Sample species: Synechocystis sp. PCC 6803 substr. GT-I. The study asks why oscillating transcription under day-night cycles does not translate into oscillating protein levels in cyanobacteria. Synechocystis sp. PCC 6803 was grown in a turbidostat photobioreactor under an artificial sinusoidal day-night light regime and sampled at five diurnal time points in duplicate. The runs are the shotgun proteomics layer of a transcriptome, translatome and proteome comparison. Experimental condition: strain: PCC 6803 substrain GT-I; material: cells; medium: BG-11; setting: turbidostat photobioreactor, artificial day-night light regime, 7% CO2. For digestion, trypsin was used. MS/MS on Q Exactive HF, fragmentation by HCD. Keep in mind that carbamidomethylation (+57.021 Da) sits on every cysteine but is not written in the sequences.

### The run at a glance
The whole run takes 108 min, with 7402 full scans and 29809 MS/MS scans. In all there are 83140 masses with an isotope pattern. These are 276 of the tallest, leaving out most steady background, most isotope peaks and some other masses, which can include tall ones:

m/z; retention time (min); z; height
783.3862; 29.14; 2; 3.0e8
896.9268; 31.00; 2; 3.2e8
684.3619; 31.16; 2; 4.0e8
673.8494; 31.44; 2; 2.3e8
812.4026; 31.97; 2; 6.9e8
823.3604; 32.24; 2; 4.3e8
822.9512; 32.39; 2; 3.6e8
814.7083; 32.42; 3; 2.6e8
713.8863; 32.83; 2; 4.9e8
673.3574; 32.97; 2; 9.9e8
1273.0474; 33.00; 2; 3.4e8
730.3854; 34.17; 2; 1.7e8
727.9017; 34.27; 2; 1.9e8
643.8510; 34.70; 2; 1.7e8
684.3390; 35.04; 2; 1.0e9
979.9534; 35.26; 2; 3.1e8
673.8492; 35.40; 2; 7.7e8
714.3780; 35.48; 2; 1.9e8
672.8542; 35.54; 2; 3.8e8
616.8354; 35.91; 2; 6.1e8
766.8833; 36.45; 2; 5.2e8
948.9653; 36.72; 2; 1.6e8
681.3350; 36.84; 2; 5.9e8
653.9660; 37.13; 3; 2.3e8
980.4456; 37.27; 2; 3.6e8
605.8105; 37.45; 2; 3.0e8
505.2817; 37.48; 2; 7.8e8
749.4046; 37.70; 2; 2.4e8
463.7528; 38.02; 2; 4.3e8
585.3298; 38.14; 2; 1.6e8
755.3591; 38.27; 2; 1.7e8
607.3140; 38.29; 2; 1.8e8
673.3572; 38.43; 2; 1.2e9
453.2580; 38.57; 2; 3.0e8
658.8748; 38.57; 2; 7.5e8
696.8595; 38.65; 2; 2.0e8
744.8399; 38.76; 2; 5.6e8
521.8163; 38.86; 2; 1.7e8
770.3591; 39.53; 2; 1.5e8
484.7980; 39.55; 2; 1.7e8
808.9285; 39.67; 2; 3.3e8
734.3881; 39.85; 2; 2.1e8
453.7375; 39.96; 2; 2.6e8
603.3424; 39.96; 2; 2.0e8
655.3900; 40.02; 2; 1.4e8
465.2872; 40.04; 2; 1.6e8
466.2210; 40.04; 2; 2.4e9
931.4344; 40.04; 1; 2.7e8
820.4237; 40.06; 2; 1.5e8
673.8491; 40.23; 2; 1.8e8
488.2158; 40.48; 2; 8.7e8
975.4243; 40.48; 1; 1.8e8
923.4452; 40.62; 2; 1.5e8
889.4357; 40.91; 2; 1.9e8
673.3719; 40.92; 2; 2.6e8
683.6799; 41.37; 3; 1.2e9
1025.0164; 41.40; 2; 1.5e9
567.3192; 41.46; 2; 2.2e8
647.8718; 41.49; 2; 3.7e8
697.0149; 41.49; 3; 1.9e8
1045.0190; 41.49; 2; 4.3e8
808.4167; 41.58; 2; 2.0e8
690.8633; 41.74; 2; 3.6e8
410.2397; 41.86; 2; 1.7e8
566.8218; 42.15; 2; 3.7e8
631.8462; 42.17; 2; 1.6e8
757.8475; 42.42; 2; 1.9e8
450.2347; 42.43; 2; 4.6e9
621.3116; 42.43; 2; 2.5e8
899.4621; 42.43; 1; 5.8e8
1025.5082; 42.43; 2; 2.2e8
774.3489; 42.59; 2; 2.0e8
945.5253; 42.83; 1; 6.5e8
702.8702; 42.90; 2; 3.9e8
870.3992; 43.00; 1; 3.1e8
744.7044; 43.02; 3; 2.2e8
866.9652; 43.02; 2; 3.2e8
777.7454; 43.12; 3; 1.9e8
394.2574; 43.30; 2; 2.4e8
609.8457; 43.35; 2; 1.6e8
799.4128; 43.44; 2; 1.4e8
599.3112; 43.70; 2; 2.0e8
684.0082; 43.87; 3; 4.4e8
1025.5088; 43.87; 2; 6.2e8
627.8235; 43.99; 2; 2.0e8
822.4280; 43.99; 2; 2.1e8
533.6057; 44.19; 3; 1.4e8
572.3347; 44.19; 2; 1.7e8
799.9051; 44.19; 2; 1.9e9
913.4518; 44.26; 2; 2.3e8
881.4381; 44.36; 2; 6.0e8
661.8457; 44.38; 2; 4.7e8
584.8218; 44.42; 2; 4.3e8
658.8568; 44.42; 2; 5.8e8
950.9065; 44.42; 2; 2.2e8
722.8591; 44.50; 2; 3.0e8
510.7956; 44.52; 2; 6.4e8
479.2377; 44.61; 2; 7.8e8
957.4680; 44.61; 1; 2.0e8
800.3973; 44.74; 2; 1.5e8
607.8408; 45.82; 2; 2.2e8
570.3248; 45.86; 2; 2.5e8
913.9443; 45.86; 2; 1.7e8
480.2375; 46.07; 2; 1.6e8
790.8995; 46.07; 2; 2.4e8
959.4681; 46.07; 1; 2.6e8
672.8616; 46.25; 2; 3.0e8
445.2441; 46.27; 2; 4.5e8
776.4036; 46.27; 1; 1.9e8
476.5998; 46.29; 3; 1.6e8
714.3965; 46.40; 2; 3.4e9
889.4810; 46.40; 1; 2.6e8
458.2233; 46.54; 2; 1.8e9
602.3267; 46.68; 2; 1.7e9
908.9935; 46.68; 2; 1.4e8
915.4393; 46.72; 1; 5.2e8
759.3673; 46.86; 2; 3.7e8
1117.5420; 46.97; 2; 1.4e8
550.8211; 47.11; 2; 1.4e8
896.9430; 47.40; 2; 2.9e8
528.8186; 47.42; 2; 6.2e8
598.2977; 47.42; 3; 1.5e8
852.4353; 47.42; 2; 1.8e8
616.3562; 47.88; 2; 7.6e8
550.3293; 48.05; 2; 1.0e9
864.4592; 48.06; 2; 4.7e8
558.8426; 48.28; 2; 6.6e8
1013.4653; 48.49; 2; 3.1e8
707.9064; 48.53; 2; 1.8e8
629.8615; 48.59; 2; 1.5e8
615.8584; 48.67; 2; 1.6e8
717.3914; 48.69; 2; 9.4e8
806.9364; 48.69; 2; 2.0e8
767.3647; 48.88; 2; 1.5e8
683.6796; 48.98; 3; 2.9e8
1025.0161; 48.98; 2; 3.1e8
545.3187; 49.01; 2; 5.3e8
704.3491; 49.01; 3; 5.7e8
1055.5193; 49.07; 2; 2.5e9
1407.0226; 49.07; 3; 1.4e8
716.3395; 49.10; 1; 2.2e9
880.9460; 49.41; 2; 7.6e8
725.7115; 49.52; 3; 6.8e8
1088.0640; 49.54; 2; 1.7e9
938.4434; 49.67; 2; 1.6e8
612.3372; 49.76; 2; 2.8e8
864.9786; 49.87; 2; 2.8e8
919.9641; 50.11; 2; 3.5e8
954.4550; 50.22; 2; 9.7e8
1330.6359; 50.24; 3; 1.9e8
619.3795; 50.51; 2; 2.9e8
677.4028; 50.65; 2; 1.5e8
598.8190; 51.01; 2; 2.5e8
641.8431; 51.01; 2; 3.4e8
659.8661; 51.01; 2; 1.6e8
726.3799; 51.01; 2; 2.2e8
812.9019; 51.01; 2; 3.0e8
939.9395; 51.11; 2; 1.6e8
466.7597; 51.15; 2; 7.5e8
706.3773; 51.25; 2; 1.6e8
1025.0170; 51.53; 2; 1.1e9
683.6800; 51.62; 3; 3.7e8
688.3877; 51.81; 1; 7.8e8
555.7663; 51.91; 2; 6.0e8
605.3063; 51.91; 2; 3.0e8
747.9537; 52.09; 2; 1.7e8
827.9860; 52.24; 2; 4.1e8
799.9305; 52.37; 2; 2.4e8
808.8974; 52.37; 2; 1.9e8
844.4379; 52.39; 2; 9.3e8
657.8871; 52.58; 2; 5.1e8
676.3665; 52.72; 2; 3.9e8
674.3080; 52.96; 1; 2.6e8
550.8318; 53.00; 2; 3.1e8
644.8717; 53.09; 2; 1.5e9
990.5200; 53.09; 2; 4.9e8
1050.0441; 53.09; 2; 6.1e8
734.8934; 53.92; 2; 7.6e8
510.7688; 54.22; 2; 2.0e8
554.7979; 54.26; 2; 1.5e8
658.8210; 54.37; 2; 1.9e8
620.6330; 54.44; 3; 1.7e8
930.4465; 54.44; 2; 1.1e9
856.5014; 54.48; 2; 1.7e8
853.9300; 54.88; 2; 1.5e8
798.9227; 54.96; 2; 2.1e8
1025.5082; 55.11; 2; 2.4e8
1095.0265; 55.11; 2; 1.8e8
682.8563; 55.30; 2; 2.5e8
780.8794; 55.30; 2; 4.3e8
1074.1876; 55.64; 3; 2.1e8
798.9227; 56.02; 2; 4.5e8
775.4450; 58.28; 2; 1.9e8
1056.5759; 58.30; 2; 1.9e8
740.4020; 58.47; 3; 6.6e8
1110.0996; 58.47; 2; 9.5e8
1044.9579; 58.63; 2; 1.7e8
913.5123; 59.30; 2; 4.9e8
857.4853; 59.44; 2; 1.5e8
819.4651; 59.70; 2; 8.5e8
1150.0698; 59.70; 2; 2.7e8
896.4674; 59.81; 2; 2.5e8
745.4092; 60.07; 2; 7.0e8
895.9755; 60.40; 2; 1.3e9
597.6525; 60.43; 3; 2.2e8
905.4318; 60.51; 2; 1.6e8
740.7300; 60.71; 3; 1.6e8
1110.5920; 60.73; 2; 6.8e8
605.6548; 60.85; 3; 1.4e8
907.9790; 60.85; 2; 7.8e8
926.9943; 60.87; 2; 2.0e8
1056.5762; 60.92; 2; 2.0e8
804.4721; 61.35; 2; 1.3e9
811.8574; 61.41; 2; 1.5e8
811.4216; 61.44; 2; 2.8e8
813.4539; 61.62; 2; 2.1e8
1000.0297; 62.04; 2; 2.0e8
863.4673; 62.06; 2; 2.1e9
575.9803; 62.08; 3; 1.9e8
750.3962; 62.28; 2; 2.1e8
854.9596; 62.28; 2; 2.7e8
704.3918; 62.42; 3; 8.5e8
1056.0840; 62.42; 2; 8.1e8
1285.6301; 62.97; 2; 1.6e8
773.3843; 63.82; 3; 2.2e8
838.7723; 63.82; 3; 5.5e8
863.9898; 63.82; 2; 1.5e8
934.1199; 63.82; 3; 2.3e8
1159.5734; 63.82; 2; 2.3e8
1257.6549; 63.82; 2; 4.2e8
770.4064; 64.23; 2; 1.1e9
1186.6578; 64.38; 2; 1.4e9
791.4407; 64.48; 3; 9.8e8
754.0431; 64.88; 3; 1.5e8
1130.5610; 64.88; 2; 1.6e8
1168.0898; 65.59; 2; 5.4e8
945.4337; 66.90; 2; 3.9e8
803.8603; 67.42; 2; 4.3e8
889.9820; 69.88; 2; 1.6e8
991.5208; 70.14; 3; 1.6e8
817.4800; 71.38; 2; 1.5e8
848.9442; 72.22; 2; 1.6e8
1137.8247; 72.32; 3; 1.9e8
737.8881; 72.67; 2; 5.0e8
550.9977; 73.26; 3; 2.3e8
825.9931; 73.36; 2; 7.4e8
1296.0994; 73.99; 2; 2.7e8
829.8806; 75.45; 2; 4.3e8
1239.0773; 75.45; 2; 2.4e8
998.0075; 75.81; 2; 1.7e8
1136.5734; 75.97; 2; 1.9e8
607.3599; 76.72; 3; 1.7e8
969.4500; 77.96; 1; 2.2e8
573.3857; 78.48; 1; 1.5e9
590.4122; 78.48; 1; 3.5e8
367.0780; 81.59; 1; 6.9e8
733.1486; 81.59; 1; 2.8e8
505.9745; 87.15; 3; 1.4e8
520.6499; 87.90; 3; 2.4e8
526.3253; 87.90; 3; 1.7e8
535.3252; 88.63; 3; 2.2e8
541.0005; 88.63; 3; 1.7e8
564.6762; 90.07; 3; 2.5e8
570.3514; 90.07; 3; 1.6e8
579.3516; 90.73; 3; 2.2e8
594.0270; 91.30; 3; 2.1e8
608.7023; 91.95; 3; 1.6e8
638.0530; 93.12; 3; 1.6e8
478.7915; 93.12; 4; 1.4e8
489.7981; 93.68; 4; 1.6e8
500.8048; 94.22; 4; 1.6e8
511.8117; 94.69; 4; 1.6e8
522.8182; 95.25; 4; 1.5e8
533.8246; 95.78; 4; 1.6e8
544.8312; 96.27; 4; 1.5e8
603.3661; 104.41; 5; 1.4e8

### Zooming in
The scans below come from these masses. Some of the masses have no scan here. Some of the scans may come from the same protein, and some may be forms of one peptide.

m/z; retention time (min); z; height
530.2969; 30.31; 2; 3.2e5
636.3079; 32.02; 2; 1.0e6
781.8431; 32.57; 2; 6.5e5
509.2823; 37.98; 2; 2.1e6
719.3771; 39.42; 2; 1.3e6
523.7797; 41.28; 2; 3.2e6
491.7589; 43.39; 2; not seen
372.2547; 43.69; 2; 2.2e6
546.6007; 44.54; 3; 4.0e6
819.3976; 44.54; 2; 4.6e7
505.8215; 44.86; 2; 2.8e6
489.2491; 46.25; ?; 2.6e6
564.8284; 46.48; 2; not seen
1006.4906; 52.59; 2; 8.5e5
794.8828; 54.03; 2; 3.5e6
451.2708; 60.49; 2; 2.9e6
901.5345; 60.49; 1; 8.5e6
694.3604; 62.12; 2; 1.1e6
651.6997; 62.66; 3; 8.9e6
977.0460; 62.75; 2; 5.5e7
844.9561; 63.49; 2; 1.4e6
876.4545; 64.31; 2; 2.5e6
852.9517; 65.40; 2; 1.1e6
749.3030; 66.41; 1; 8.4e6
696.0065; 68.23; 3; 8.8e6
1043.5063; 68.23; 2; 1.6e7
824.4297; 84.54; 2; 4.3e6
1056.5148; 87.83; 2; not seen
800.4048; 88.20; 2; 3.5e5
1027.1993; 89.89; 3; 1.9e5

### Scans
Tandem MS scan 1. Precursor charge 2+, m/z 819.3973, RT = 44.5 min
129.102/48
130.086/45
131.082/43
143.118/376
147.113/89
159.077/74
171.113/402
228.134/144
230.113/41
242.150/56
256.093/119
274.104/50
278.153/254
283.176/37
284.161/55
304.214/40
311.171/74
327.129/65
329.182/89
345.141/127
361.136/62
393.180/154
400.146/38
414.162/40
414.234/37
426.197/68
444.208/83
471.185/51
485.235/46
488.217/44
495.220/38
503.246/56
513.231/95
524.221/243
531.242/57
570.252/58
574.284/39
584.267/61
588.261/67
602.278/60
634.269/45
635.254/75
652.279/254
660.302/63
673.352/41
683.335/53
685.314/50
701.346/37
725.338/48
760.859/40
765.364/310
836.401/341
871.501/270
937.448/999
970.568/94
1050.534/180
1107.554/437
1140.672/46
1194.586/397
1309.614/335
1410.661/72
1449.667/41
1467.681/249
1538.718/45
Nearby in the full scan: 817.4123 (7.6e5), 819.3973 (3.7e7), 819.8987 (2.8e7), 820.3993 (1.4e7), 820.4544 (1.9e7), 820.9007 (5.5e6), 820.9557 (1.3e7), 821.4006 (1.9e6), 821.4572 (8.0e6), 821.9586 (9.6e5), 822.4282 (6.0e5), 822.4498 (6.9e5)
Fragment matches: 129.102 y1-H2O, 130.086 y1-NH3, 131.082 int. GT-CO, 143.118 a2, 147.113 y1, 159.077 int. GT, 171.113 b2, 228.134 b3, 230.113 int. AGT, 242.150 int. LQ, 256.093 int. GTD-H2O, 274.104 int. GTD, 278.153 y2, 311.171 b4-H2O, 329.182 b4, 345.141 int. AGTD, 361.136 int. GTDS, 393.180 y3, 414.234 int. TALQ, 426.197 b5-H2O, 444.208 b5, 488.217 int. LQMD, 503.246 a6, 513.231 b6-H2O, 524.221 y4, 531.242 b6, 570.252 b7-H2O, 588.261 b7, 634.269 y5-H2O, 635.254 y5-NH3, 652.279 y5, 673.352 a8, 683.335 b8-H2O, 701.346 b8, 725.338 y14-H2O++, 760.859 y15-H2O++, 765.364 y6, 836.401 y7, 937.448 y8, 1050.534 y9, 1107.554 y10, 1194.586 y11, 1309.614 y12, 1410.661 y13, 1449.667 y14-H2O, 1467.681 y14, 1538.718 y15
Best hit: VAGTDSGITALQMDMK
Assignment confidence: very high, 99%

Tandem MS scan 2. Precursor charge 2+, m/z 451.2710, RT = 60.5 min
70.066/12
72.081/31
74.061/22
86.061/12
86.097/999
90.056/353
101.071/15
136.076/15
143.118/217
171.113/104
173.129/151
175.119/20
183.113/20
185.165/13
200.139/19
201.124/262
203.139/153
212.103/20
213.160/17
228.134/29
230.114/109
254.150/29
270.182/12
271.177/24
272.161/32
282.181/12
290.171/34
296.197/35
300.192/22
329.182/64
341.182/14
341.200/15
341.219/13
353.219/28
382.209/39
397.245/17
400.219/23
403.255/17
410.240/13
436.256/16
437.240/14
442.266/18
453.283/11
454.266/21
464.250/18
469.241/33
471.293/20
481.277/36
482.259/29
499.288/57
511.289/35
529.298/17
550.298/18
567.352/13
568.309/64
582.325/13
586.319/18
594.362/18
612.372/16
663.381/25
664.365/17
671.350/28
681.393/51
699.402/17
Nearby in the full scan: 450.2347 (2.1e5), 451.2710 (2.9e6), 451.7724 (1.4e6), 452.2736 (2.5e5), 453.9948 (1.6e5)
Fragment matches: 72.081 imm V, 74.061 imm T, 86.097 imm L/I, 90.056 y1, 101.071 imm Q, 143.118 a2, 171.113 b2, 173.129 int. LS-CO, 183.113 int. LS-H2O, 185.165 int. VL-CO, 200.139 int. QV-CO, 201.124 int. LS, 203.139 y2, 212.103 int. TQ-H2O, 213.160 int. VL, 228.134 int. QV, 230.114 int. TQ, 254.150 b3-H2O, 272.161 b3, 282.181 int. VLS-H2O, 290.171 y3, 300.192 int. VLS, 329.182 int. TQV, 341.219 int. QVL, 382.209 b4-H2O, 400.219 b4, 403.255 y4, 442.266 precursor-H2O++, 471.293 a5, 481.277 b5-H2O, 482.259 b5-NH3, 499.288 b5, 594.362 b6-H2O, 612.372 b6, 681.393 b7-H2O, 699.402 b7
Best hit: GLTQVLSLA
Assignment confidence: very high, 99%

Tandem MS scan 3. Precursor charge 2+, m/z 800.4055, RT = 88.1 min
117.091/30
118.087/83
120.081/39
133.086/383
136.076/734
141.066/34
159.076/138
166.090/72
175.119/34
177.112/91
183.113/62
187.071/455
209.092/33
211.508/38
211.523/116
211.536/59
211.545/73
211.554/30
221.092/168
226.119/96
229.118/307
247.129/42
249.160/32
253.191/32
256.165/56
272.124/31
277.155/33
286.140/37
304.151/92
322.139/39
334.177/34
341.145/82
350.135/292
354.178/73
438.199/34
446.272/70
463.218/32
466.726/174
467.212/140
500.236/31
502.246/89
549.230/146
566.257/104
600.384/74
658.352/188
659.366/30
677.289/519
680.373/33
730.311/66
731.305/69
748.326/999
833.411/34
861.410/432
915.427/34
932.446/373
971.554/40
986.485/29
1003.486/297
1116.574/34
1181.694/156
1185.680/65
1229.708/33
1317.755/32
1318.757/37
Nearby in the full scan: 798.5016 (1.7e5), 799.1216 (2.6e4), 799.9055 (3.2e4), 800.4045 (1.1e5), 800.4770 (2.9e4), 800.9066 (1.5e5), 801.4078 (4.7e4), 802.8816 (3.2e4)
Fragment matches: 118.087 y1, 136.076 imm Y, 159.076 int. GE-CO, 187.071 int. GE, 209.092 b2-NH3, 221.092 int. YG, 226.119 b2, 229.118 y2-H2O, 247.129 y2, 249.160 int. LY-CO, 256.165 int. AIA, 277.155 int. LY, 286.140 y3-H2O, 304.151 y3, 334.177 int. LYG, 341.145 b3, 350.135 int. YGE, 354.178 int. PQQ, 438.199 b4, 463.218 int. LYGE, 467.212 y4, 549.230 b5-NH3, 566.257 b5, 677.289 b6-NH3, 748.326 b7-NH3, 861.410 b8-NH3, 932.446 b9-NH3, 1003.486 b10-NH3, 1116.574 b11-NH3
Best hit: QPDPQQAIAALYGEV
Assignment confidence: very high, 99%

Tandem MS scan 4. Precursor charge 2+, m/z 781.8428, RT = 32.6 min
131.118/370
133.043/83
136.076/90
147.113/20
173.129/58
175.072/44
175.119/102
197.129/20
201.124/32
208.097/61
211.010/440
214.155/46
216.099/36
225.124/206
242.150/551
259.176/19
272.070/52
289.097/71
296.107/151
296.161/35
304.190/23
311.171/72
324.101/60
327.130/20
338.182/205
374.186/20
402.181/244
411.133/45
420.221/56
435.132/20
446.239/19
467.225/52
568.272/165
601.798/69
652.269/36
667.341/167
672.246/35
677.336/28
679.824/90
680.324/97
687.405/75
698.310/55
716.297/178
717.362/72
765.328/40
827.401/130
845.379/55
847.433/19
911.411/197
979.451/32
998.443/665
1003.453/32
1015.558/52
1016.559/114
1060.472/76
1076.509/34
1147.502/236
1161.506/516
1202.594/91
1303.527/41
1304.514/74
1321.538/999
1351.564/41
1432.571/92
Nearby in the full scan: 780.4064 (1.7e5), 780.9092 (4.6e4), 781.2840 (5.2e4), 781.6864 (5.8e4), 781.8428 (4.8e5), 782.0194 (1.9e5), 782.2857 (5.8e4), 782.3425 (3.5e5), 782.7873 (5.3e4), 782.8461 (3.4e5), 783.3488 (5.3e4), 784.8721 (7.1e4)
Fragment matches: 133.043 imm C(cam), 136.076 imm Y, 173.129 int. VT-CO, 175.119 y1, 201.124 int. VT, 214.155 a2, 225.124 b2-NH3, 242.150 b2, 289.097 int. QC, 296.107 int. CY-CO, 324.101 int. CY, 338.182 y2, 374.186 a3, 402.181 b3, 411.133 int. CYS, 467.225 y3, 568.272 y4, 652.269 b5, 667.341 y5, 716.297 y11-H2O++, 911.411 y7, 998.443 y8, 1161.506 y9, 1303.527 y10-H2O, 1304.514 y10-NH3, 1321.538 y10, 1432.571 y11-NH3
Best hit: LQCYSEDVTEYR
Assignment confidence: very high, 99%

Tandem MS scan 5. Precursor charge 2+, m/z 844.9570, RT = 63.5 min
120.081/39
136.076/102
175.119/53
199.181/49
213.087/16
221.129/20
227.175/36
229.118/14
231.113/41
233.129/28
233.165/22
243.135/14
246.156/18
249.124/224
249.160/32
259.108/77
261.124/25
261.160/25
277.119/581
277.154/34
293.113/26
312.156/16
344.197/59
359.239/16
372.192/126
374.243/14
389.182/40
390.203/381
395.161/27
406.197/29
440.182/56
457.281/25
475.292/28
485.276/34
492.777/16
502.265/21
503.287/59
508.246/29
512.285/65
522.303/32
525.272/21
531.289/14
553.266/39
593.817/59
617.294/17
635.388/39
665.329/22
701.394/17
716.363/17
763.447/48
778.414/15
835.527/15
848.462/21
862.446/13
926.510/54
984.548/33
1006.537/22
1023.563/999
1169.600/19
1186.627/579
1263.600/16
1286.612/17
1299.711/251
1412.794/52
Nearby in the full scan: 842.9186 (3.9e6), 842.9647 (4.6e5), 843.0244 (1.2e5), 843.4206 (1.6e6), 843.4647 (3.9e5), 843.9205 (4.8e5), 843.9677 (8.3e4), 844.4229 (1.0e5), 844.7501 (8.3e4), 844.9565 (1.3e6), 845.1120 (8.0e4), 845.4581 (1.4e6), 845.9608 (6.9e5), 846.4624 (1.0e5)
Fragment matches: 120.081 imm F, 136.076 imm Y, 175.119 y1, 199.181 int. II-CO, 227.175 int. II, 233.129 int. YP-CO, 233.165 int. FI-CO, 246.156 y2, 249.124 a2, 249.160 int. IY-CO, 259.108 b2-H2O, 261.124 int. YP, 261.160 int. FI, 277.119 b2, 277.154 int. IY, 359.239 y3, 372.192 b3-H2O, 374.243 int. FII, 389.182 int. PYQ, 390.203 b3, 475.292 a4, 485.276 b4-H2O, 502.265 int. PYQI, 503.287 b4, 512.285 y8++, 522.303 y4, 593.817 y9++, 635.388 y5, 665.329 int. PYQIY, 763.447 y6, 778.414 int. PYQIYL, 926.510 y7, 1006.537 y8-NH3, 1023.563 y8, 1169.600 y9-NH3, 1186.627 y9, 1299.711 y10, 1412.794 y11
Best hit: EFIIYPYQIYLAR
Assignment confidence: very high, 99%

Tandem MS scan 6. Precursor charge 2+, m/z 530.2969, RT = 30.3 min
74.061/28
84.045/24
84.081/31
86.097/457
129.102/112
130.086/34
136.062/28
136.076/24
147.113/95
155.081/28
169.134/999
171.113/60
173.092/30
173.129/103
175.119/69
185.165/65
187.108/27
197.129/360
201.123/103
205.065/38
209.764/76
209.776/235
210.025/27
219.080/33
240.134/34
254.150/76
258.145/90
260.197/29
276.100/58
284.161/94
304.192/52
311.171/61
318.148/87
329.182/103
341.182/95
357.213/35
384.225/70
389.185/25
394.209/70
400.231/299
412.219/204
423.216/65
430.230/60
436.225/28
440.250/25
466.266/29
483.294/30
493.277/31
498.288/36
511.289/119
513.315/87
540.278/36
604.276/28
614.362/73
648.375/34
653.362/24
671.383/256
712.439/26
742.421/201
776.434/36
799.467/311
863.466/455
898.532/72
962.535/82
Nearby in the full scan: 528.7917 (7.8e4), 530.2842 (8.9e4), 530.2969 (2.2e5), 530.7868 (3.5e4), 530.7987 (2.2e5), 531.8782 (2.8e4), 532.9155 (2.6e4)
Fragment matches: 84.081 imm K-NH3, 86.097 imm L/I, 129.102 y1-H2O, 130.086 y1-NH3, 147.113 y1, 169.134 a2, 171.113 int. GL, 187.108 int. VS, 197.129 b2, 205.065 int. M[+15.9949]G, 219.080 int. AM[+15.9949], 260.197 y2, 276.100 int. AM[+15.9949]G, 284.161 b3, 318.148 int. M[+15.9949]GL, 341.182 b4, 384.225 a5, 389.185 int. AM[+15.9949]GL, 394.209 b5-H2O, 412.219 b5, 648.375 y6, 712.439 y8-CH4SO, 776.434 y8, 799.467 y9-CH4SO, 863.466 y9, 898.532 y10-CH4SO, 962.535 y10
Best hit: PVSGAAM[+15.9949]GLIK
Assignment confidence: very high, 99%

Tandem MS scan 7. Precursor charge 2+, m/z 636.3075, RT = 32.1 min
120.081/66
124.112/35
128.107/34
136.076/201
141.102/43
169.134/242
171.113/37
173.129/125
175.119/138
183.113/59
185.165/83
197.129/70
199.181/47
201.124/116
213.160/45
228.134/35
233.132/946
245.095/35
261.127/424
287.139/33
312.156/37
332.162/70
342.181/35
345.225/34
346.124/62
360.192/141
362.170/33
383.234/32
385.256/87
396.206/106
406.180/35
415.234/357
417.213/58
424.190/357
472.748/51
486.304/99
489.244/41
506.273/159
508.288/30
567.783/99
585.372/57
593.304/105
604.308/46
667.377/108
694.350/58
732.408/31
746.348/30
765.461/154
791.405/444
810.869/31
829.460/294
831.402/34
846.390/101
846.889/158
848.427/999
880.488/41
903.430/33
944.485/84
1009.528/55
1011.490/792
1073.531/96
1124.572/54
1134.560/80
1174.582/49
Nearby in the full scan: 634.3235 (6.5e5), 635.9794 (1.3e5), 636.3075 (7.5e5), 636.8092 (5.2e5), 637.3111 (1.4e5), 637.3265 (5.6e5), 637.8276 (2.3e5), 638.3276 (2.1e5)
Fragment matches: 136.076 imm Y, 175.119 y1, 197.129 b2-CH4SO, 233.132 a2, 261.127 b2, 332.162 int. PYA, 360.192 b3-CH4SO, 396.206 y7++, 406.180 b3-H2O, 417.213 b4-CH4SO, 424.190 b3, 489.244 y4-NH3, 506.273 y4, 593.304 y5, 604.308 precursor-CH4SO++, 694.350 y6, 791.405 y7, 831.402 y8-NH3, 848.427 y8, 1011.490 y9, 1124.572 y10
Best hit: M[+15.9949]LYGPTSPYAR
Assignment confidence: very high, 99%

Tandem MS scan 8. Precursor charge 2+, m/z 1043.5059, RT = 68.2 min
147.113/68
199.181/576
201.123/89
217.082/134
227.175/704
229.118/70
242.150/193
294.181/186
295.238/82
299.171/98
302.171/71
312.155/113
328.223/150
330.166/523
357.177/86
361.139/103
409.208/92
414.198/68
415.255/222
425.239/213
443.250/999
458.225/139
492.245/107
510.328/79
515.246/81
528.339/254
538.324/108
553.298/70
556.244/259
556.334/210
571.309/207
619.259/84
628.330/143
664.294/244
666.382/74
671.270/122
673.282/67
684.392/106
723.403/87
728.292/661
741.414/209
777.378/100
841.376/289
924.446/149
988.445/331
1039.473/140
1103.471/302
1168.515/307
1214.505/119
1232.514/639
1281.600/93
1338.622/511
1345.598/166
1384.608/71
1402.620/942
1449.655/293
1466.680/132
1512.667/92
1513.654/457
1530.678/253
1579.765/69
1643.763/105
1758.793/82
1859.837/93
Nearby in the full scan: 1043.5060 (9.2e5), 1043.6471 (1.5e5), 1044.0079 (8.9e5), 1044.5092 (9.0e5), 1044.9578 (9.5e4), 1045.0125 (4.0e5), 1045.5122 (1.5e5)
Fragment matches: 147.113 y1, 199.181 a2, 201.123 int. DI-CO, 217.082 int. TD, 227.175 b2, 229.118 int. DI, 242.150 int. IQ, 294.181 y2, 299.171 int. IQG, 312.155 int. LTD-H2O, 328.223 b3, 330.166 int. LTD, 357.177 int. DIQ, 409.208 y3, 414.198 int. DIQG, 415.255 a4, 425.239 b4-H2O, 443.250 b4, 458.225 int. TDIQ, 492.245 y4-CH4SO, 528.339 a5, 538.324 b5-H2O, 556.244 y4, 556.334 b5, 664.294 y11-H2O++, 666.382 b6-H2O, 671.270 y5, 684.392 b6, 723.403 b7-H2O, 728.292 y6, 741.414 b7, 777.378 y7-CH4SO, 841.376 y7, 924.446 y8-CH4SO, 988.445 y8, 1039.473 y9-CH4SO, 1103.471 y9, 1168.515 y10-CH4SO, 1214.505 y10-H2O, 1232.514 y10, 1281.600 y11-CH4SO, 1338.622 y12-CH4SO, 1345.598 y11, 1384.608 y12-H2O, 1402.620 y12, 1466.680 y13-CH4SO, 1512.667 y13-H2O, 1513.654 y13-NH3, 1530.678 y13, 1579.765 y14-CH4SO, 1643.763 y14, 1758.793 y15, 1859.837 y16
Best hit: ILTDIQGIEDFLGDM[+15.9949]DFK
Assignment confidence: very high, 99%

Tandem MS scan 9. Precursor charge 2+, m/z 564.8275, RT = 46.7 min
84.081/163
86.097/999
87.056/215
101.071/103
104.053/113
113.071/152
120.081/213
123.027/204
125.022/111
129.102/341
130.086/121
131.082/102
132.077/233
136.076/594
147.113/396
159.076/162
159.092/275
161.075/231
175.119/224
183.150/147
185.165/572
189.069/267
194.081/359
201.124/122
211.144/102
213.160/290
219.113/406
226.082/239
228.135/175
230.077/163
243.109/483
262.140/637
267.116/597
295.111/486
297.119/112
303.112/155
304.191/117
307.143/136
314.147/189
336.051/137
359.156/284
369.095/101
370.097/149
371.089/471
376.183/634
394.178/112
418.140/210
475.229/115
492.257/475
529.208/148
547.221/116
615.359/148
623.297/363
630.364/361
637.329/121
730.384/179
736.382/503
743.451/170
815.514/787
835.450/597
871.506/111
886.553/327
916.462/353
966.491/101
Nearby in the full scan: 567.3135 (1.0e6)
Fragment matches: 84.081 imm K-NH3, 86.097 imm L/I, 101.071 imm Q, 129.102 y1-H2O, 130.086 y1-NH3, 131.082 a2, 147.113 y1, 159.076 b2, 307.143 y2, 630.364 y5, 743.451 y6, 871.506 y7
Best hit: SAVQLPLLCK
Assignment confidence: high, 90%
Likely also present: YMVLMPYGR, charge 2, m/z 565.28; its peaks: 175.119 y1, 295.111 b2, 394.178 b3, 492.257 y4, 623.297 y5, 736.382 y6, 835.450 y7, 966.491 y8

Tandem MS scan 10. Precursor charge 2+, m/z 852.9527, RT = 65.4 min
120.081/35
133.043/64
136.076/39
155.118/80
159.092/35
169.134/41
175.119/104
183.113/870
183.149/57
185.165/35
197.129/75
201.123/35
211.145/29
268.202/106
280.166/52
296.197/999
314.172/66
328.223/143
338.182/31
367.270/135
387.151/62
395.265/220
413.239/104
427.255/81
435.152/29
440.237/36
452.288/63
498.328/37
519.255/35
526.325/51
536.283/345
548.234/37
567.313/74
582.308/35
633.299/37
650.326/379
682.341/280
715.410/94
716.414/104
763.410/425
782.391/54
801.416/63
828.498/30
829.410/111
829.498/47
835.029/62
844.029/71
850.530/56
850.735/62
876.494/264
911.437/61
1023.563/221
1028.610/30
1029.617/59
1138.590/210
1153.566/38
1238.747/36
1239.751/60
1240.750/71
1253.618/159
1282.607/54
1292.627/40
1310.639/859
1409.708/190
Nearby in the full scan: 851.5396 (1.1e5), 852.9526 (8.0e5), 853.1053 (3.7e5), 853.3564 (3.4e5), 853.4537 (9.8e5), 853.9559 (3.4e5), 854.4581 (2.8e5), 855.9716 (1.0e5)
Fragment matches: 120.081 imm F, 136.076 imm Y, 155.118 a2, 175.119 y1, 183.113 b2, 268.202 a3, 296.197 b3, 338.182 y2, 367.270 a4, 387.151 int. VGDD, 395.265 b4, 435.152 int. GDDF, 452.288 b5, 519.255 y4-NH3, 536.283 y4, 567.313 b6, 633.299 y5-NH3, 650.326 y5, 682.341 b7, 763.410 y6, 801.416 a8, 829.410 b8, 876.494 y7, 1023.563 y8, 1138.590 y9, 1253.618 y10, 1292.627 y11-H2O, 1310.639 y11, 1409.708 y12
Best hit: [+26.0157]-VGLVGDDFIINPTYR
Assignment confidence: high, 90%

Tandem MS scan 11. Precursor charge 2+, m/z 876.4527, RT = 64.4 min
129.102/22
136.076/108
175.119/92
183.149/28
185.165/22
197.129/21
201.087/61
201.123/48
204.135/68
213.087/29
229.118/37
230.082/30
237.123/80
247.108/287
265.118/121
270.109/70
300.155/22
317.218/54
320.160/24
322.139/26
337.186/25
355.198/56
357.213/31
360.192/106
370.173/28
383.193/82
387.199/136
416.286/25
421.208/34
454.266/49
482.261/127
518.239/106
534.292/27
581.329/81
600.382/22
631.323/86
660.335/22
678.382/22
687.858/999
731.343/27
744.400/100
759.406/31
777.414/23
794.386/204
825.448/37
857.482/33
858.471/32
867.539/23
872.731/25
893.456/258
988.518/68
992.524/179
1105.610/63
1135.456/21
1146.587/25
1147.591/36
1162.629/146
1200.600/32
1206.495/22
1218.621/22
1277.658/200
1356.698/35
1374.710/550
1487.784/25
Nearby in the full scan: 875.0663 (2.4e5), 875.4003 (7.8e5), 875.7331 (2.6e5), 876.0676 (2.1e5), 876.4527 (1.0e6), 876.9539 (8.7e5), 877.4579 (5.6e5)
Fragment matches: 136.076 imm Y, 175.119 y1, 213.087 int. PN[+0.9840], 237.123 a2, 247.108 b2-H2O, 265.118 b2, 270.109 int. PN[+0.9840]G, 360.192 b3-H2O, 370.173 y3-NH3, 383.193 int. LPN[+0.9840]G, 387.199 y3, 482.261 int. PN[+0.9840]GLV, 518.239 y4, 581.329 int. PN[+0.9840]GLVV, 631.323 y5, 687.858 y12++, 744.400 y13++, 794.386 y6, 893.456 y7, 992.524 y8, 1105.610 y9, 1162.629 y10, 1277.658 y11, 1356.698 y12-H2O, 1374.710 y12, 1487.784 y13
Best hit: YTLPN[+0.9840]GLVVYLMPDR
Assignment confidence: very high, 99%

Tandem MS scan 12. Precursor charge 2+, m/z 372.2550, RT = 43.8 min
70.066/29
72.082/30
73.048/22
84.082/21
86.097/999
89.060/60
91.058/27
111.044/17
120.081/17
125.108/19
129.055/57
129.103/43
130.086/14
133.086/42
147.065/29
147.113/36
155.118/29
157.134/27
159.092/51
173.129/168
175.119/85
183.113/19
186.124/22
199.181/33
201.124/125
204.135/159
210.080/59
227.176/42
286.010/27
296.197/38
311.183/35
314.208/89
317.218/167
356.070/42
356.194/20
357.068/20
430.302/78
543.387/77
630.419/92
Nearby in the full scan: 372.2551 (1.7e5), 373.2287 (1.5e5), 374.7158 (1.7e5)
Fragment matches: 84.082 imm K-NH3, 86.097 imm L/I, 129.103 y1-H2O, 130.086 y1-NH3, 147.113 y1, 173.129 a2, 183.113 b2-H2O, 186.124 y2-H2O, 199.181 int. LL-CO, 201.124 b2, 204.135 y2, 227.176 int. LL, 296.197 b3-H2O, 314.208 b3, 317.218 y3, 430.302 y4, 543.387 y5, 630.419 y6
Best hit: LSLLLGK
Assignment confidence: very high, 99%

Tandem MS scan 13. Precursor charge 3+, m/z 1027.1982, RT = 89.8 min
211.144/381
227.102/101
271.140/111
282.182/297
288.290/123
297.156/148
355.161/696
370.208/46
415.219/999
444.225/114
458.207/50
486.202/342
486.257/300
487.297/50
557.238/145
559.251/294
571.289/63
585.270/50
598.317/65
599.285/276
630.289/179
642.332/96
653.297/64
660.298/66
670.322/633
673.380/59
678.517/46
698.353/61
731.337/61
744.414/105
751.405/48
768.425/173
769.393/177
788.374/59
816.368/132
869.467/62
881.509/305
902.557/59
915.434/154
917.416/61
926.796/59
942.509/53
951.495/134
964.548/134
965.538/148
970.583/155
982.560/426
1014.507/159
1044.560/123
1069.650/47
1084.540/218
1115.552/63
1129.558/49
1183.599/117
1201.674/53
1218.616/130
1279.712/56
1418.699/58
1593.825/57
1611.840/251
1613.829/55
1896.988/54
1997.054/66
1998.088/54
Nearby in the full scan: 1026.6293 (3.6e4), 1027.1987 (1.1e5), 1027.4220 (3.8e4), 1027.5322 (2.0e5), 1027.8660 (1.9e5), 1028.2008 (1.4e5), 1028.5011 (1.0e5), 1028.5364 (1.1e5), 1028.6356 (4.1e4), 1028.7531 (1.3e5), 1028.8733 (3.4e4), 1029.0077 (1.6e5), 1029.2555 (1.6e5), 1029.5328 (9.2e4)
Fragment matches: 271.140 b3, 282.182 int. IAP, 297.156 int. PAQ, 355.161 int. PEQ, 370.208 b4, 415.219 y4, 444.225 int. PAQF, 486.202 int. PEQM, 486.257 y5, 559.251 int. PAQFD, 598.317 b6, 599.285 int. PEQMI, 630.289 int. PAQFDA, 670.322 int. PEQMIA, 751.405 b8-NH3, 768.425 b8, 881.509 b9, 964.548 b10-H2O, 965.538 b10-NH3, 982.560 b10, 1084.540 y10, 1183.599 y11, 1593.825 b16-H2O, 1611.840 b16, 1896.988 b18
Best hit: QAAVDLGLLTPAQFDAWVVPEQMIAPIAD
Assignment confidence: high, 90%

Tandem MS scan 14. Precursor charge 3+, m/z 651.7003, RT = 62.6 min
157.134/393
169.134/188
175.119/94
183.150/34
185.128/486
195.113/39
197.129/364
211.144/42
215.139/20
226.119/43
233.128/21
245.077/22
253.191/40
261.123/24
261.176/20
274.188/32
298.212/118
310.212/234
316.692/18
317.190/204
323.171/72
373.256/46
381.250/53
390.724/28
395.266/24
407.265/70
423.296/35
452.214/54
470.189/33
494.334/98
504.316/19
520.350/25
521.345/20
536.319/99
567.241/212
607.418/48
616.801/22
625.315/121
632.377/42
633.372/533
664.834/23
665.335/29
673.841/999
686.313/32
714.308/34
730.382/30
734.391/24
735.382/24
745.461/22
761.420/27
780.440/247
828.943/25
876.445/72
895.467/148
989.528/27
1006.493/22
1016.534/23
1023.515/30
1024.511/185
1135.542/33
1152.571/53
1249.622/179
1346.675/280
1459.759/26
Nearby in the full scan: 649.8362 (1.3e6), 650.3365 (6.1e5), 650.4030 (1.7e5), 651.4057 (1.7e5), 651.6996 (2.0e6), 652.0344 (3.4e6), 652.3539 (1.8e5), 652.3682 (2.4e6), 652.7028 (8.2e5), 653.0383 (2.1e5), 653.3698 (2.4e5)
Fragment matches: 157.134 a2, 169.134 int. PV-CO, 175.119 y1, 183.150 int. IP-CO, 185.128 b2, 195.113 int. PP, 197.129 int. PV, 211.144 int. IP, 226.119 int. PQ, 233.128 int. PY-CO, 245.077 int. ED, 261.123 int. PY, 274.188 y2, 298.212 b3, 310.212 int. IPV, 317.190 y5++, 323.171 int. PPQ, 373.256 y3, 390.724 y6++, 395.266 b4, 407.265 int. PVLP, 423.296 int. IIPV, 452.214 int. PPQE, 470.189 int. PQED, 494.334 b5, 504.316 int. PVLPP, 536.319 y4, 567.241 int. PPQED, 607.418 b6, 616.801 y10-NH3++, 625.315 y10++, 632.377 int. PVLPPQ, 633.372 y5, 664.834 y11-H2O++, 665.335 y11-H2O++ M+1, 673.841 y11++, 714.308 int. PPQEDF, 730.382 y12++, 780.440 y6, 895.467 y7, 1006.493 y8-H2O, 1024.511 y8, 1135.542 y9-NH3, 1152.571 y9, 1249.622 y10, 1346.675 y11, 1459.759 y12
Best hit: AIIPVLPPQEDFPYVVR
Assignment confidence: very high, 99%

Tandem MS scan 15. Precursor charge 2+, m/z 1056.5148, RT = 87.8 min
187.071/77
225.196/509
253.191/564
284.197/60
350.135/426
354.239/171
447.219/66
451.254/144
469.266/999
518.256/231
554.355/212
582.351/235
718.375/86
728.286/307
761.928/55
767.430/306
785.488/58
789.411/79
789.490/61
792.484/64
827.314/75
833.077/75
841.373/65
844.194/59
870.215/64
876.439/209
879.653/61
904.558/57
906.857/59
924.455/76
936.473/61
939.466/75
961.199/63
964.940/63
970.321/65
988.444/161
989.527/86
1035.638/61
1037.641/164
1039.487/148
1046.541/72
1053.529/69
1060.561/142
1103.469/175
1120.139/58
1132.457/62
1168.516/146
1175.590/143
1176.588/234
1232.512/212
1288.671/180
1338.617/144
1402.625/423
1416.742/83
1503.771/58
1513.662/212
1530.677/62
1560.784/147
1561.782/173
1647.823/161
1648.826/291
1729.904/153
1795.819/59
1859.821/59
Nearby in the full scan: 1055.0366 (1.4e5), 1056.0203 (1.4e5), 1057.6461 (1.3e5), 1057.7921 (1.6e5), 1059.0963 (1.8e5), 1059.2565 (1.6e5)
Compared with scan 8, the neutral mass is about 26.02 Da heavier. The peaks in common include scan 8's y6, y7, y8, y9, y10, y12, y13 and y16. Moved by the same mass: scan 8's b2 to 253.191, b3 to 354.239, b4 to 469.266, b5 to 582.351, b7 to 767.430.
Fragment matches: 225.196 a2, 253.191 b2, 354.239 b3, 451.254 b4-H2O, 469.266 b4, 554.355 a5, 582.351 b5, 728.286 y6, 767.430 b7, 841.373 y7, 988.444 y8, 1103.469 y9, 1168.516 y10-CH4SO, 1232.512 y10, 1338.617 y12-CH4SO, 1402.625 y12, 1513.662 y13-NH3, 1530.677 y13, 1859.821 y16
Best hit: [+26.0157]-ILTDIQGIEDFLGDM[+15.9949]DFK
Assignment confidence: high, 90%

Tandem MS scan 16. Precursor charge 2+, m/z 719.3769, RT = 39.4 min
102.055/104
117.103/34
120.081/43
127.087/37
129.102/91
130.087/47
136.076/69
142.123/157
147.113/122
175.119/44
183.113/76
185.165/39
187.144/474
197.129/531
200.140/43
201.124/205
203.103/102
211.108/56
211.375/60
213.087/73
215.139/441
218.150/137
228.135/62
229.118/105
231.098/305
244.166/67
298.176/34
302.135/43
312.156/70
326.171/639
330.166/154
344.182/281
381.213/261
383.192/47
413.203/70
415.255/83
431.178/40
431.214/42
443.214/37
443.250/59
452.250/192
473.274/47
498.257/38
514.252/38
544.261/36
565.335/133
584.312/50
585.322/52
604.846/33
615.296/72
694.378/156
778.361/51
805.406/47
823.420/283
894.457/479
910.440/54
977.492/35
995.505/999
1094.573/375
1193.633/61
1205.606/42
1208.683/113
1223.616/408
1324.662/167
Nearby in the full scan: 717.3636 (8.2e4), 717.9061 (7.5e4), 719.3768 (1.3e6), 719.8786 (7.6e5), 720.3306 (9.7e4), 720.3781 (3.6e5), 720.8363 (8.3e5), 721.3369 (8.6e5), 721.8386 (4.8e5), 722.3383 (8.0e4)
Fragment matches: 102.055 imm E, 129.102 y1-H2O, 130.087 y1-NH3, 136.076 imm Y, 147.113 y1, 187.144 a2, 197.129 b2-H2O, 200.140 y2-H2O, 201.124 y2-NH3, 203.103 int. TE-CO, 211.108 int. EV-H2O, 213.087 int. TE-H2O, 215.139 b2, 218.150 y2, 229.118 int. EV, 231.098 int. TE, 302.135 int. TAE, 312.156 int. TEV-H2O, 326.171 b3-H2O, 330.166 int. TEV, 344.182 b3, 381.213 y3, 415.255 a4, 431.178 int. TAEE, 431.214 int. TEVT, 443.214 int. AEEL, 443.250 b4, 452.250 y4, 498.257 y9++, 565.335 y5, 694.378 y6, 805.406 y7-H2O, 823.420 y7, 894.457 y8, 977.492 y9-H2O, 995.505 y9, 1094.573 y10, 1205.606 y11-H2O, 1223.616 y11, 1324.662 y12
Best hit: ITEVTAEELAYAK
Assignment confidence: very high, 99%

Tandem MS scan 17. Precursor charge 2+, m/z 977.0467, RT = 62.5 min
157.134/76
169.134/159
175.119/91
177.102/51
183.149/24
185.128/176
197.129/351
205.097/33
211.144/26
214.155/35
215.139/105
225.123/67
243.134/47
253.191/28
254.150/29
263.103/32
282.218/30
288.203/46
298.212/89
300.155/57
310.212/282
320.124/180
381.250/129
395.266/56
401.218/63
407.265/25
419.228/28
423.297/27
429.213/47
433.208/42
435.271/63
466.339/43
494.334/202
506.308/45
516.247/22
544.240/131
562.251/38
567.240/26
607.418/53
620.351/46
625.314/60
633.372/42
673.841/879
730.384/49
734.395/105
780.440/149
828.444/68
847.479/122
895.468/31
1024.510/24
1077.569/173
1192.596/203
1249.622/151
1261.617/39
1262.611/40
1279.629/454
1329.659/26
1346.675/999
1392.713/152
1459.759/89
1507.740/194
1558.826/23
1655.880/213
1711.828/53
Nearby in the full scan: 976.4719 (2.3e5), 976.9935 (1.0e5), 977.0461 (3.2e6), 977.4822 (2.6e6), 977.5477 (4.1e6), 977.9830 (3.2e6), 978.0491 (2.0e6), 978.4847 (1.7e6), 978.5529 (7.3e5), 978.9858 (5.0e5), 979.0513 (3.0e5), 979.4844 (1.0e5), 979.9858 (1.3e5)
Same neutral mass as scan 14, in a different charge state and at about the same time. Recurring here: that scan's y7, y8, y10, y10++, y11, y11++, y12 and y12++.
Fragment matches: 157.134 a2, 169.134 int. PV-CO, 175.119 y1, 183.149 int. IP-CO, 185.128 b2, 197.129 int. PV, 211.144 int. IP, 263.103 int. DF, 298.212 b3, 310.212 int. IPV, 395.266 b4, 407.265 int. PVLP, 423.297 int. IIPV, 466.339 a5, 494.334 b5, 567.240 int. PPQED, 607.418 b6, 625.314 y10++, 633.372 y5, 673.841 y11++, 730.384 y12++, 780.440 y6, 828.444 y14++, 895.468 y7, 1024.510 y8, 1249.622 y10, 1329.659 y11-NH3, 1346.675 y11, 1459.759 y12, 1558.826 y13, 1655.880 y14
Best hit: AIIPVLPPQEDFPYVVR
Assignment confidence: very high, 99%

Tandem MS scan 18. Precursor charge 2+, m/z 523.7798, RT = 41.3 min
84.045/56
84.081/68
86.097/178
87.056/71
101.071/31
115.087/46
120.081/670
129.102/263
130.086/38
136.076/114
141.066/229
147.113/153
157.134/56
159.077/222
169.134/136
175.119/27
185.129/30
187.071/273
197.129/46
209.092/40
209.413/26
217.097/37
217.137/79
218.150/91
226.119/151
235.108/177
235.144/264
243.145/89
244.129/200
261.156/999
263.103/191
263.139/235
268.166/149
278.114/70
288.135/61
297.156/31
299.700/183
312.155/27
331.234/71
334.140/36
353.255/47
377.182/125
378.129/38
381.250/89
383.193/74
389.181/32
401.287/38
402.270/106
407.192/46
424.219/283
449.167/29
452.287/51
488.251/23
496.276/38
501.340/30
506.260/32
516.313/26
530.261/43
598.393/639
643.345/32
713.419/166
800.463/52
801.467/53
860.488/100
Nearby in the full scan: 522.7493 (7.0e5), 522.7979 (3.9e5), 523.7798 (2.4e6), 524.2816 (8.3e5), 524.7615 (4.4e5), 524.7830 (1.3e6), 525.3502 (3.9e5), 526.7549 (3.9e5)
Fragment matches: 84.081 imm K-NH3, 86.097 imm L/I, 120.081 imm F, 129.102 y1-H2O, 130.086 y1-NH3, 147.113 y1, 159.077 a2, 187.071 b2, 218.150 y2, 268.166 int. PVA, 299.700 y6++, 312.155 int. DPV, 331.234 y3, 334.140 b3, 378.129 int. DFD, 381.250 int. PVAI, 383.193 int. DPVA, 402.270 y4, 449.167 b4, 452.287 int. PVAIA, 501.340 y5, 598.393 y6, 713.419 y7, 860.488 y8
Best hit: ADFDPVAIAK
Assignment confidence: very high, 99%

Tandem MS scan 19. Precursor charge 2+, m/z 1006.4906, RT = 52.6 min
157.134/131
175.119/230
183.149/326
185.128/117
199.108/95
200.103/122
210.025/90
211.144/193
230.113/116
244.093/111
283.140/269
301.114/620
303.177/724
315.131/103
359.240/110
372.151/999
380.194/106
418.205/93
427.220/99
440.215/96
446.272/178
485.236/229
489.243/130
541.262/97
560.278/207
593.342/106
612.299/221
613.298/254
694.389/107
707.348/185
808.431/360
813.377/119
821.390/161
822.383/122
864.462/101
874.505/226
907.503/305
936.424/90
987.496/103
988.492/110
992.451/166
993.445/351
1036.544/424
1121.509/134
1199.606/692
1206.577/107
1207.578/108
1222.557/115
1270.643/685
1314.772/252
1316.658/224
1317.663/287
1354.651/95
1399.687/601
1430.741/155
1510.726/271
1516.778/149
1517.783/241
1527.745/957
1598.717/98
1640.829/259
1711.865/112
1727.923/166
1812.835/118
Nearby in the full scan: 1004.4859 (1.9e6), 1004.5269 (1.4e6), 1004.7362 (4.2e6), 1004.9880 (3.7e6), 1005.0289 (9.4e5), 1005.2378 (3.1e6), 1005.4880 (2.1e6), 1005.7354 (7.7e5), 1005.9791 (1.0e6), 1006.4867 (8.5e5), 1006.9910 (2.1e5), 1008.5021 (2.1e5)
Fragment matches: 157.134 int. AI-CO, 175.119 y1, 185.128 int. AI, 200.103 int. QA, 301.114 b3, 359.240 y3, 372.151 b4, 446.272 y4, 485.236 b5, 593.342 y5, 613.298 b6, 694.389 y6, 808.431 y7, 813.377 b8, 907.503 y8, 1036.544 y9, 1199.606 y10, 1270.643 y11, 1399.687 y12, 1510.726 y13-NH3, 1527.745 y13, 1640.829 y14, 1711.865 y15
Best hit: DGQAIQEAYEVNTFSALR
Assignment confidence: very high, 99%

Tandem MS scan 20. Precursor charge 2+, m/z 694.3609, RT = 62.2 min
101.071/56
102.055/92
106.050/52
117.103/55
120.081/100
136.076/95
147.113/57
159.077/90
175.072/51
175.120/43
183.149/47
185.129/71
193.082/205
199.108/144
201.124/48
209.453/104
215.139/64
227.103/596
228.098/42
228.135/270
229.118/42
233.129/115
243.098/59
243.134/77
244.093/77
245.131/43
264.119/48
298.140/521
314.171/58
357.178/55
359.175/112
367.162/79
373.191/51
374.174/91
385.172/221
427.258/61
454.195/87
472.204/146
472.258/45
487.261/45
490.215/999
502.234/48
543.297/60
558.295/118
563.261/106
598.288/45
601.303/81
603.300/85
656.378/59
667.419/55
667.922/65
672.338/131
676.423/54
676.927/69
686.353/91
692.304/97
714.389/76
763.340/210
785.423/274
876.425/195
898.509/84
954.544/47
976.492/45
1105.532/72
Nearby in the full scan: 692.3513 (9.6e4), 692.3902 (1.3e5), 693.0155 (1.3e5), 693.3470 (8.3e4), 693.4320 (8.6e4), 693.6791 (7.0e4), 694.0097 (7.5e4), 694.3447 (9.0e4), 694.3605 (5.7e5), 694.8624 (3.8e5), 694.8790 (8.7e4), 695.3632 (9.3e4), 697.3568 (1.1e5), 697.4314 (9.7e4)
Fragment matches: 101.071 imm Q, 102.055 imm E, 106.050 y1, 175.072 y2-H2O, 193.082 y2, 228.135 b2, 264.119 y3, 298.140 int. PEA, 314.171 int. EIA, 359.175 b3, 373.191 int. QML, 374.174 int. MLE, 385.172 int. PEAS, 427.258 int. LEIA, 472.204 y5-H2O, 472.258 b4, 487.261 int. MLEI, 490.215 y5, 502.234 int. QMLE, 601.303 b5, 603.300 y6, 714.389 b6, 785.423 b7, 898.509 b8
Best hit: VQMLEIAIPEASS
Assignment confidence: very high, 99%

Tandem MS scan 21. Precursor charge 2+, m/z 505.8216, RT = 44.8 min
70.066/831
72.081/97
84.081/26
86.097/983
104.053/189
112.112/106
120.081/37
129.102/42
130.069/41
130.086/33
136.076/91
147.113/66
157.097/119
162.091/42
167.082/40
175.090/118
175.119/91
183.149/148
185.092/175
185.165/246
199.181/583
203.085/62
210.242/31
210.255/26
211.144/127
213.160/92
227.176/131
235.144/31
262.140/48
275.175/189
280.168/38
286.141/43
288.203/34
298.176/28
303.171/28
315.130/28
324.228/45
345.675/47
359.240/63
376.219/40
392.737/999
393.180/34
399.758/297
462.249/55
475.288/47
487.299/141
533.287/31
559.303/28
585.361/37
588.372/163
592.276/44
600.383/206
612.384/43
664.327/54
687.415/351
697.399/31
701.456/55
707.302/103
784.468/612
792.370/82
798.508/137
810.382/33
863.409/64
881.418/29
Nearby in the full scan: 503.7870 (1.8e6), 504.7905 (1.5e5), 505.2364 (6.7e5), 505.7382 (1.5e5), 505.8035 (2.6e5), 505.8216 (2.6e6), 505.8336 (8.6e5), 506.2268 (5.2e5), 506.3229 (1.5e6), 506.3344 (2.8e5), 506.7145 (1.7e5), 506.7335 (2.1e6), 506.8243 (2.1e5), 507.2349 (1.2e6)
Fragment matches: 70.066 imm P, 86.097 imm L/I, 157.097 int. PS-CO, 167.082 int. PS-H2O, 175.119 y1, 183.149 int. IP-CO, 185.092 int. PS, 199.181 a2, 211.144 int. IP, 227.176 b2, 280.168 int. IPS-H2O, 288.203 y2, 298.176 int. IPS, 324.228 b3, 359.240 y3, 392.737 y7++, 487.299 y4, 600.383 y5, 687.415 y6, 784.468 y7
Best hit: LIPSLQALR
Assignment confidence: very high, 99%

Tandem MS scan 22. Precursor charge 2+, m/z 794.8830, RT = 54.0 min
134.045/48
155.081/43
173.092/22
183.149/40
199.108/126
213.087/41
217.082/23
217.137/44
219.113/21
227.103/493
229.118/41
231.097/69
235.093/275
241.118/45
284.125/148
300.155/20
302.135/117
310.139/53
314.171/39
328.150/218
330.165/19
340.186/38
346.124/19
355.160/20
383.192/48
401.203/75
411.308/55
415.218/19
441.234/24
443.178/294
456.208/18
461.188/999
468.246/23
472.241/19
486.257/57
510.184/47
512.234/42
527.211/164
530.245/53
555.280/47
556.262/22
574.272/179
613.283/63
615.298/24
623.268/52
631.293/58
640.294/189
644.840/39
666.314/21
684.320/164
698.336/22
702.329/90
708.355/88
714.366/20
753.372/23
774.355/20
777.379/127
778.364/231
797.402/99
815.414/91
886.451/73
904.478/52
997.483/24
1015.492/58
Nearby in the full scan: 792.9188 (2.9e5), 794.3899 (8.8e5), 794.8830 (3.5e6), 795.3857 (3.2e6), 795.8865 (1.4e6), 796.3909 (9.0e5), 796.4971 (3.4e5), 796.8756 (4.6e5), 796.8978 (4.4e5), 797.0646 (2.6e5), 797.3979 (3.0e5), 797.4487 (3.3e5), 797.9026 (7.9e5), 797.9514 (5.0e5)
Fragment matches: 134.045 y1, 155.081 b2-H2O, 173.092 b2, 199.108 int. PE-CO, 213.087 int. TE-H2O, 217.082 y2-H2O, 227.103 int. PE, 229.118 int. EV, 231.097 int. TE, 235.093 y2, 284.125 b3-H2O, 302.135 b3, 310.139 int. PET-H2O, 314.171 int. IAE, 328.150 int. PET, 330.165 int. TEV, 340.186 int. ELP, 346.124 y3-H2O, 383.192 b4-H2O, 401.203 b4, 415.218 int. ETAI, 441.234 int. LPET, 443.178 y4-H2O, 461.188 y4, 512.234 b5-H2O, 530.245 b5, 556.262 y5-H2O, 574.272 y5, 613.283 b6-H2O, 631.293 b6, 684.320 b7-H2O, 702.329 b7, 774.355 y7, 797.402 b8-H2O, 815.414 b8, 886.451 b9, 997.483 b10-H2O, 1015.492 b10
Best hit: ATEVETAIAELPETD
Assignment confidence: very high, 99%

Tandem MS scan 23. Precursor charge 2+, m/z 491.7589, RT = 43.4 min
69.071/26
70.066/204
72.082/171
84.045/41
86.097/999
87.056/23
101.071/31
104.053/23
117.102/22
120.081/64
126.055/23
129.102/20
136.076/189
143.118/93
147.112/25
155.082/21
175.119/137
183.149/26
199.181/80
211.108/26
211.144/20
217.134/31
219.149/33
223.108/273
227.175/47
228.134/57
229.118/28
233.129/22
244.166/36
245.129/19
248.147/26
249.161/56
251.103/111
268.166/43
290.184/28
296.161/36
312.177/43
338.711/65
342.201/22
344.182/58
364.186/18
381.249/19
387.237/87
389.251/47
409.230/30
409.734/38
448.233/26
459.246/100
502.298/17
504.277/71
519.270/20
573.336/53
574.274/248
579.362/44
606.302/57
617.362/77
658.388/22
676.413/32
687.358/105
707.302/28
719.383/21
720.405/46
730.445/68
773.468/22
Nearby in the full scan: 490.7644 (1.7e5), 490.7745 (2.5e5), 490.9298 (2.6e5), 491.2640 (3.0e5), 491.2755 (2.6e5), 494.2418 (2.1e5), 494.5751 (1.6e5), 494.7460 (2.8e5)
Fragment matches: 84.045 a1, 86.097 imm L/I, 101.071 imm Q, 120.081 imm F, 155.082 a2, 175.119 y1, 199.181 int. II-CO, 227.175 int. II, 229.118 int. ID, 268.166 a3, 296.161 b3, 312.177 y2, 342.201 int. IID, 344.182 y5++, 459.246 y3, 574.274 y4, 687.358 y5
Best hit: [-17.0265]-QAIIDFHR
Assignment confidence: very high, 99%
Likely also present: SYLIDITR, charge 2, m/z 490.77; its peaks: 251.103 b2, 364.186 b3, 389.251 y3, 504.277 y4, 617.362 y5, 730.445 y6

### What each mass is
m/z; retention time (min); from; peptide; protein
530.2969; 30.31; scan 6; PVSGAAM[+15.9949]GLIK; pnp
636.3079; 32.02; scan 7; M[+15.9949]LYGPTSPYAR; ymxG
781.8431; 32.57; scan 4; LQCYSEDVTEYR; Slr1102 protein (P72746)
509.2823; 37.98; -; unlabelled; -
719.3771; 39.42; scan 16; ITEVTAEELAYAK; ymxG
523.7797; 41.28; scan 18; ADFDPVAIAK; trpC
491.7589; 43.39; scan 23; [-17.0265]-QAIIDFHR; ymxG
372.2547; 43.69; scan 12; LSLLLGK; mtnP
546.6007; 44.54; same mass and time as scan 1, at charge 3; VAGTDSGITALQMDMK; pnp
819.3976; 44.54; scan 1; VAGTDSGITALQMDMK; pnp
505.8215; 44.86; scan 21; LIPSLQALR; fumC
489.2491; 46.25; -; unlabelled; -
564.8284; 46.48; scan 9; SAVQLPLLCK; trpC
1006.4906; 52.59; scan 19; DGQAIQEAYEVNTFSALR; MgdE
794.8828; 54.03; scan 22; ATEVETAIAELPETD; pnp
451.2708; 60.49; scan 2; GLTQVLSLA; pnp
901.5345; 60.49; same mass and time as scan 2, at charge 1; GLTQVLSLA; pnp
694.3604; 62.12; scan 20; VQMLEIAIPEASS; ymxG
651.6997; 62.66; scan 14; AIIPVLPPQEDFPYVVR; pnp
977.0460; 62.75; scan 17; AIIPVLPPQEDFPYVVR; pnp
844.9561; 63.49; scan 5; EFIIYPYQIYLAR; trpC
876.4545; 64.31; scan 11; YTLPN[+0.9840]GLVVYLMPDR; ymxG
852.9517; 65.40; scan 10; [+26.0157]-VGLVGDDFIINPTYR; pnp
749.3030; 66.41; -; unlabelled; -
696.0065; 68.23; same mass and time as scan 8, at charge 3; ILTDIQGIEDFLGDM[+15.9949]DFK; pnp
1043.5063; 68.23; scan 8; ILTDIQGIEDFLGDM[+15.9949]DFK; pnp
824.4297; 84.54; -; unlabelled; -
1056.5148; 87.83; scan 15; [+26.0157]-ILTDIQGIEDFLGDM[+15.9949]DFK; pnp
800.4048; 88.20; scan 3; QPDPQQAIAALYGEV; trpC
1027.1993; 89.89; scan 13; QAAVDLGLLTPAQFDAWVVPEQMIAPIAD; fumC

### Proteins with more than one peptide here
- Scans 1, 2, 6, 8, 10, 14, 15, 17 and 22: 7 peptides of Polyribonucleotide nucleotidyltransferase (pnp, P72659). These scans cover residues 152-166, 275-289, 356-364, 421-437, 471-481 and 488-521 of its 718 residues.
- Scans 3, 5, 9 and 18: 4 peptides of Indole-3-glycerol phosphate synthase (trpC, Q55508). These scans cover residues 97-106, 137-159 and 281-295 of its 295 residues.
- Scans 7, 11, 16, 20 and 23: 5 peptides of Processing protease (ymxG, P74016). These scans cover residues 81-95, 222-232, 245-252, 405-417 and 501-513 of its 513 residues.
- Scans 13 and 21: 2 peptides of Fumarate hydratase class II (fumC, Q55674). These scans cover residues 161-169 and 438-466 of its 466 residues.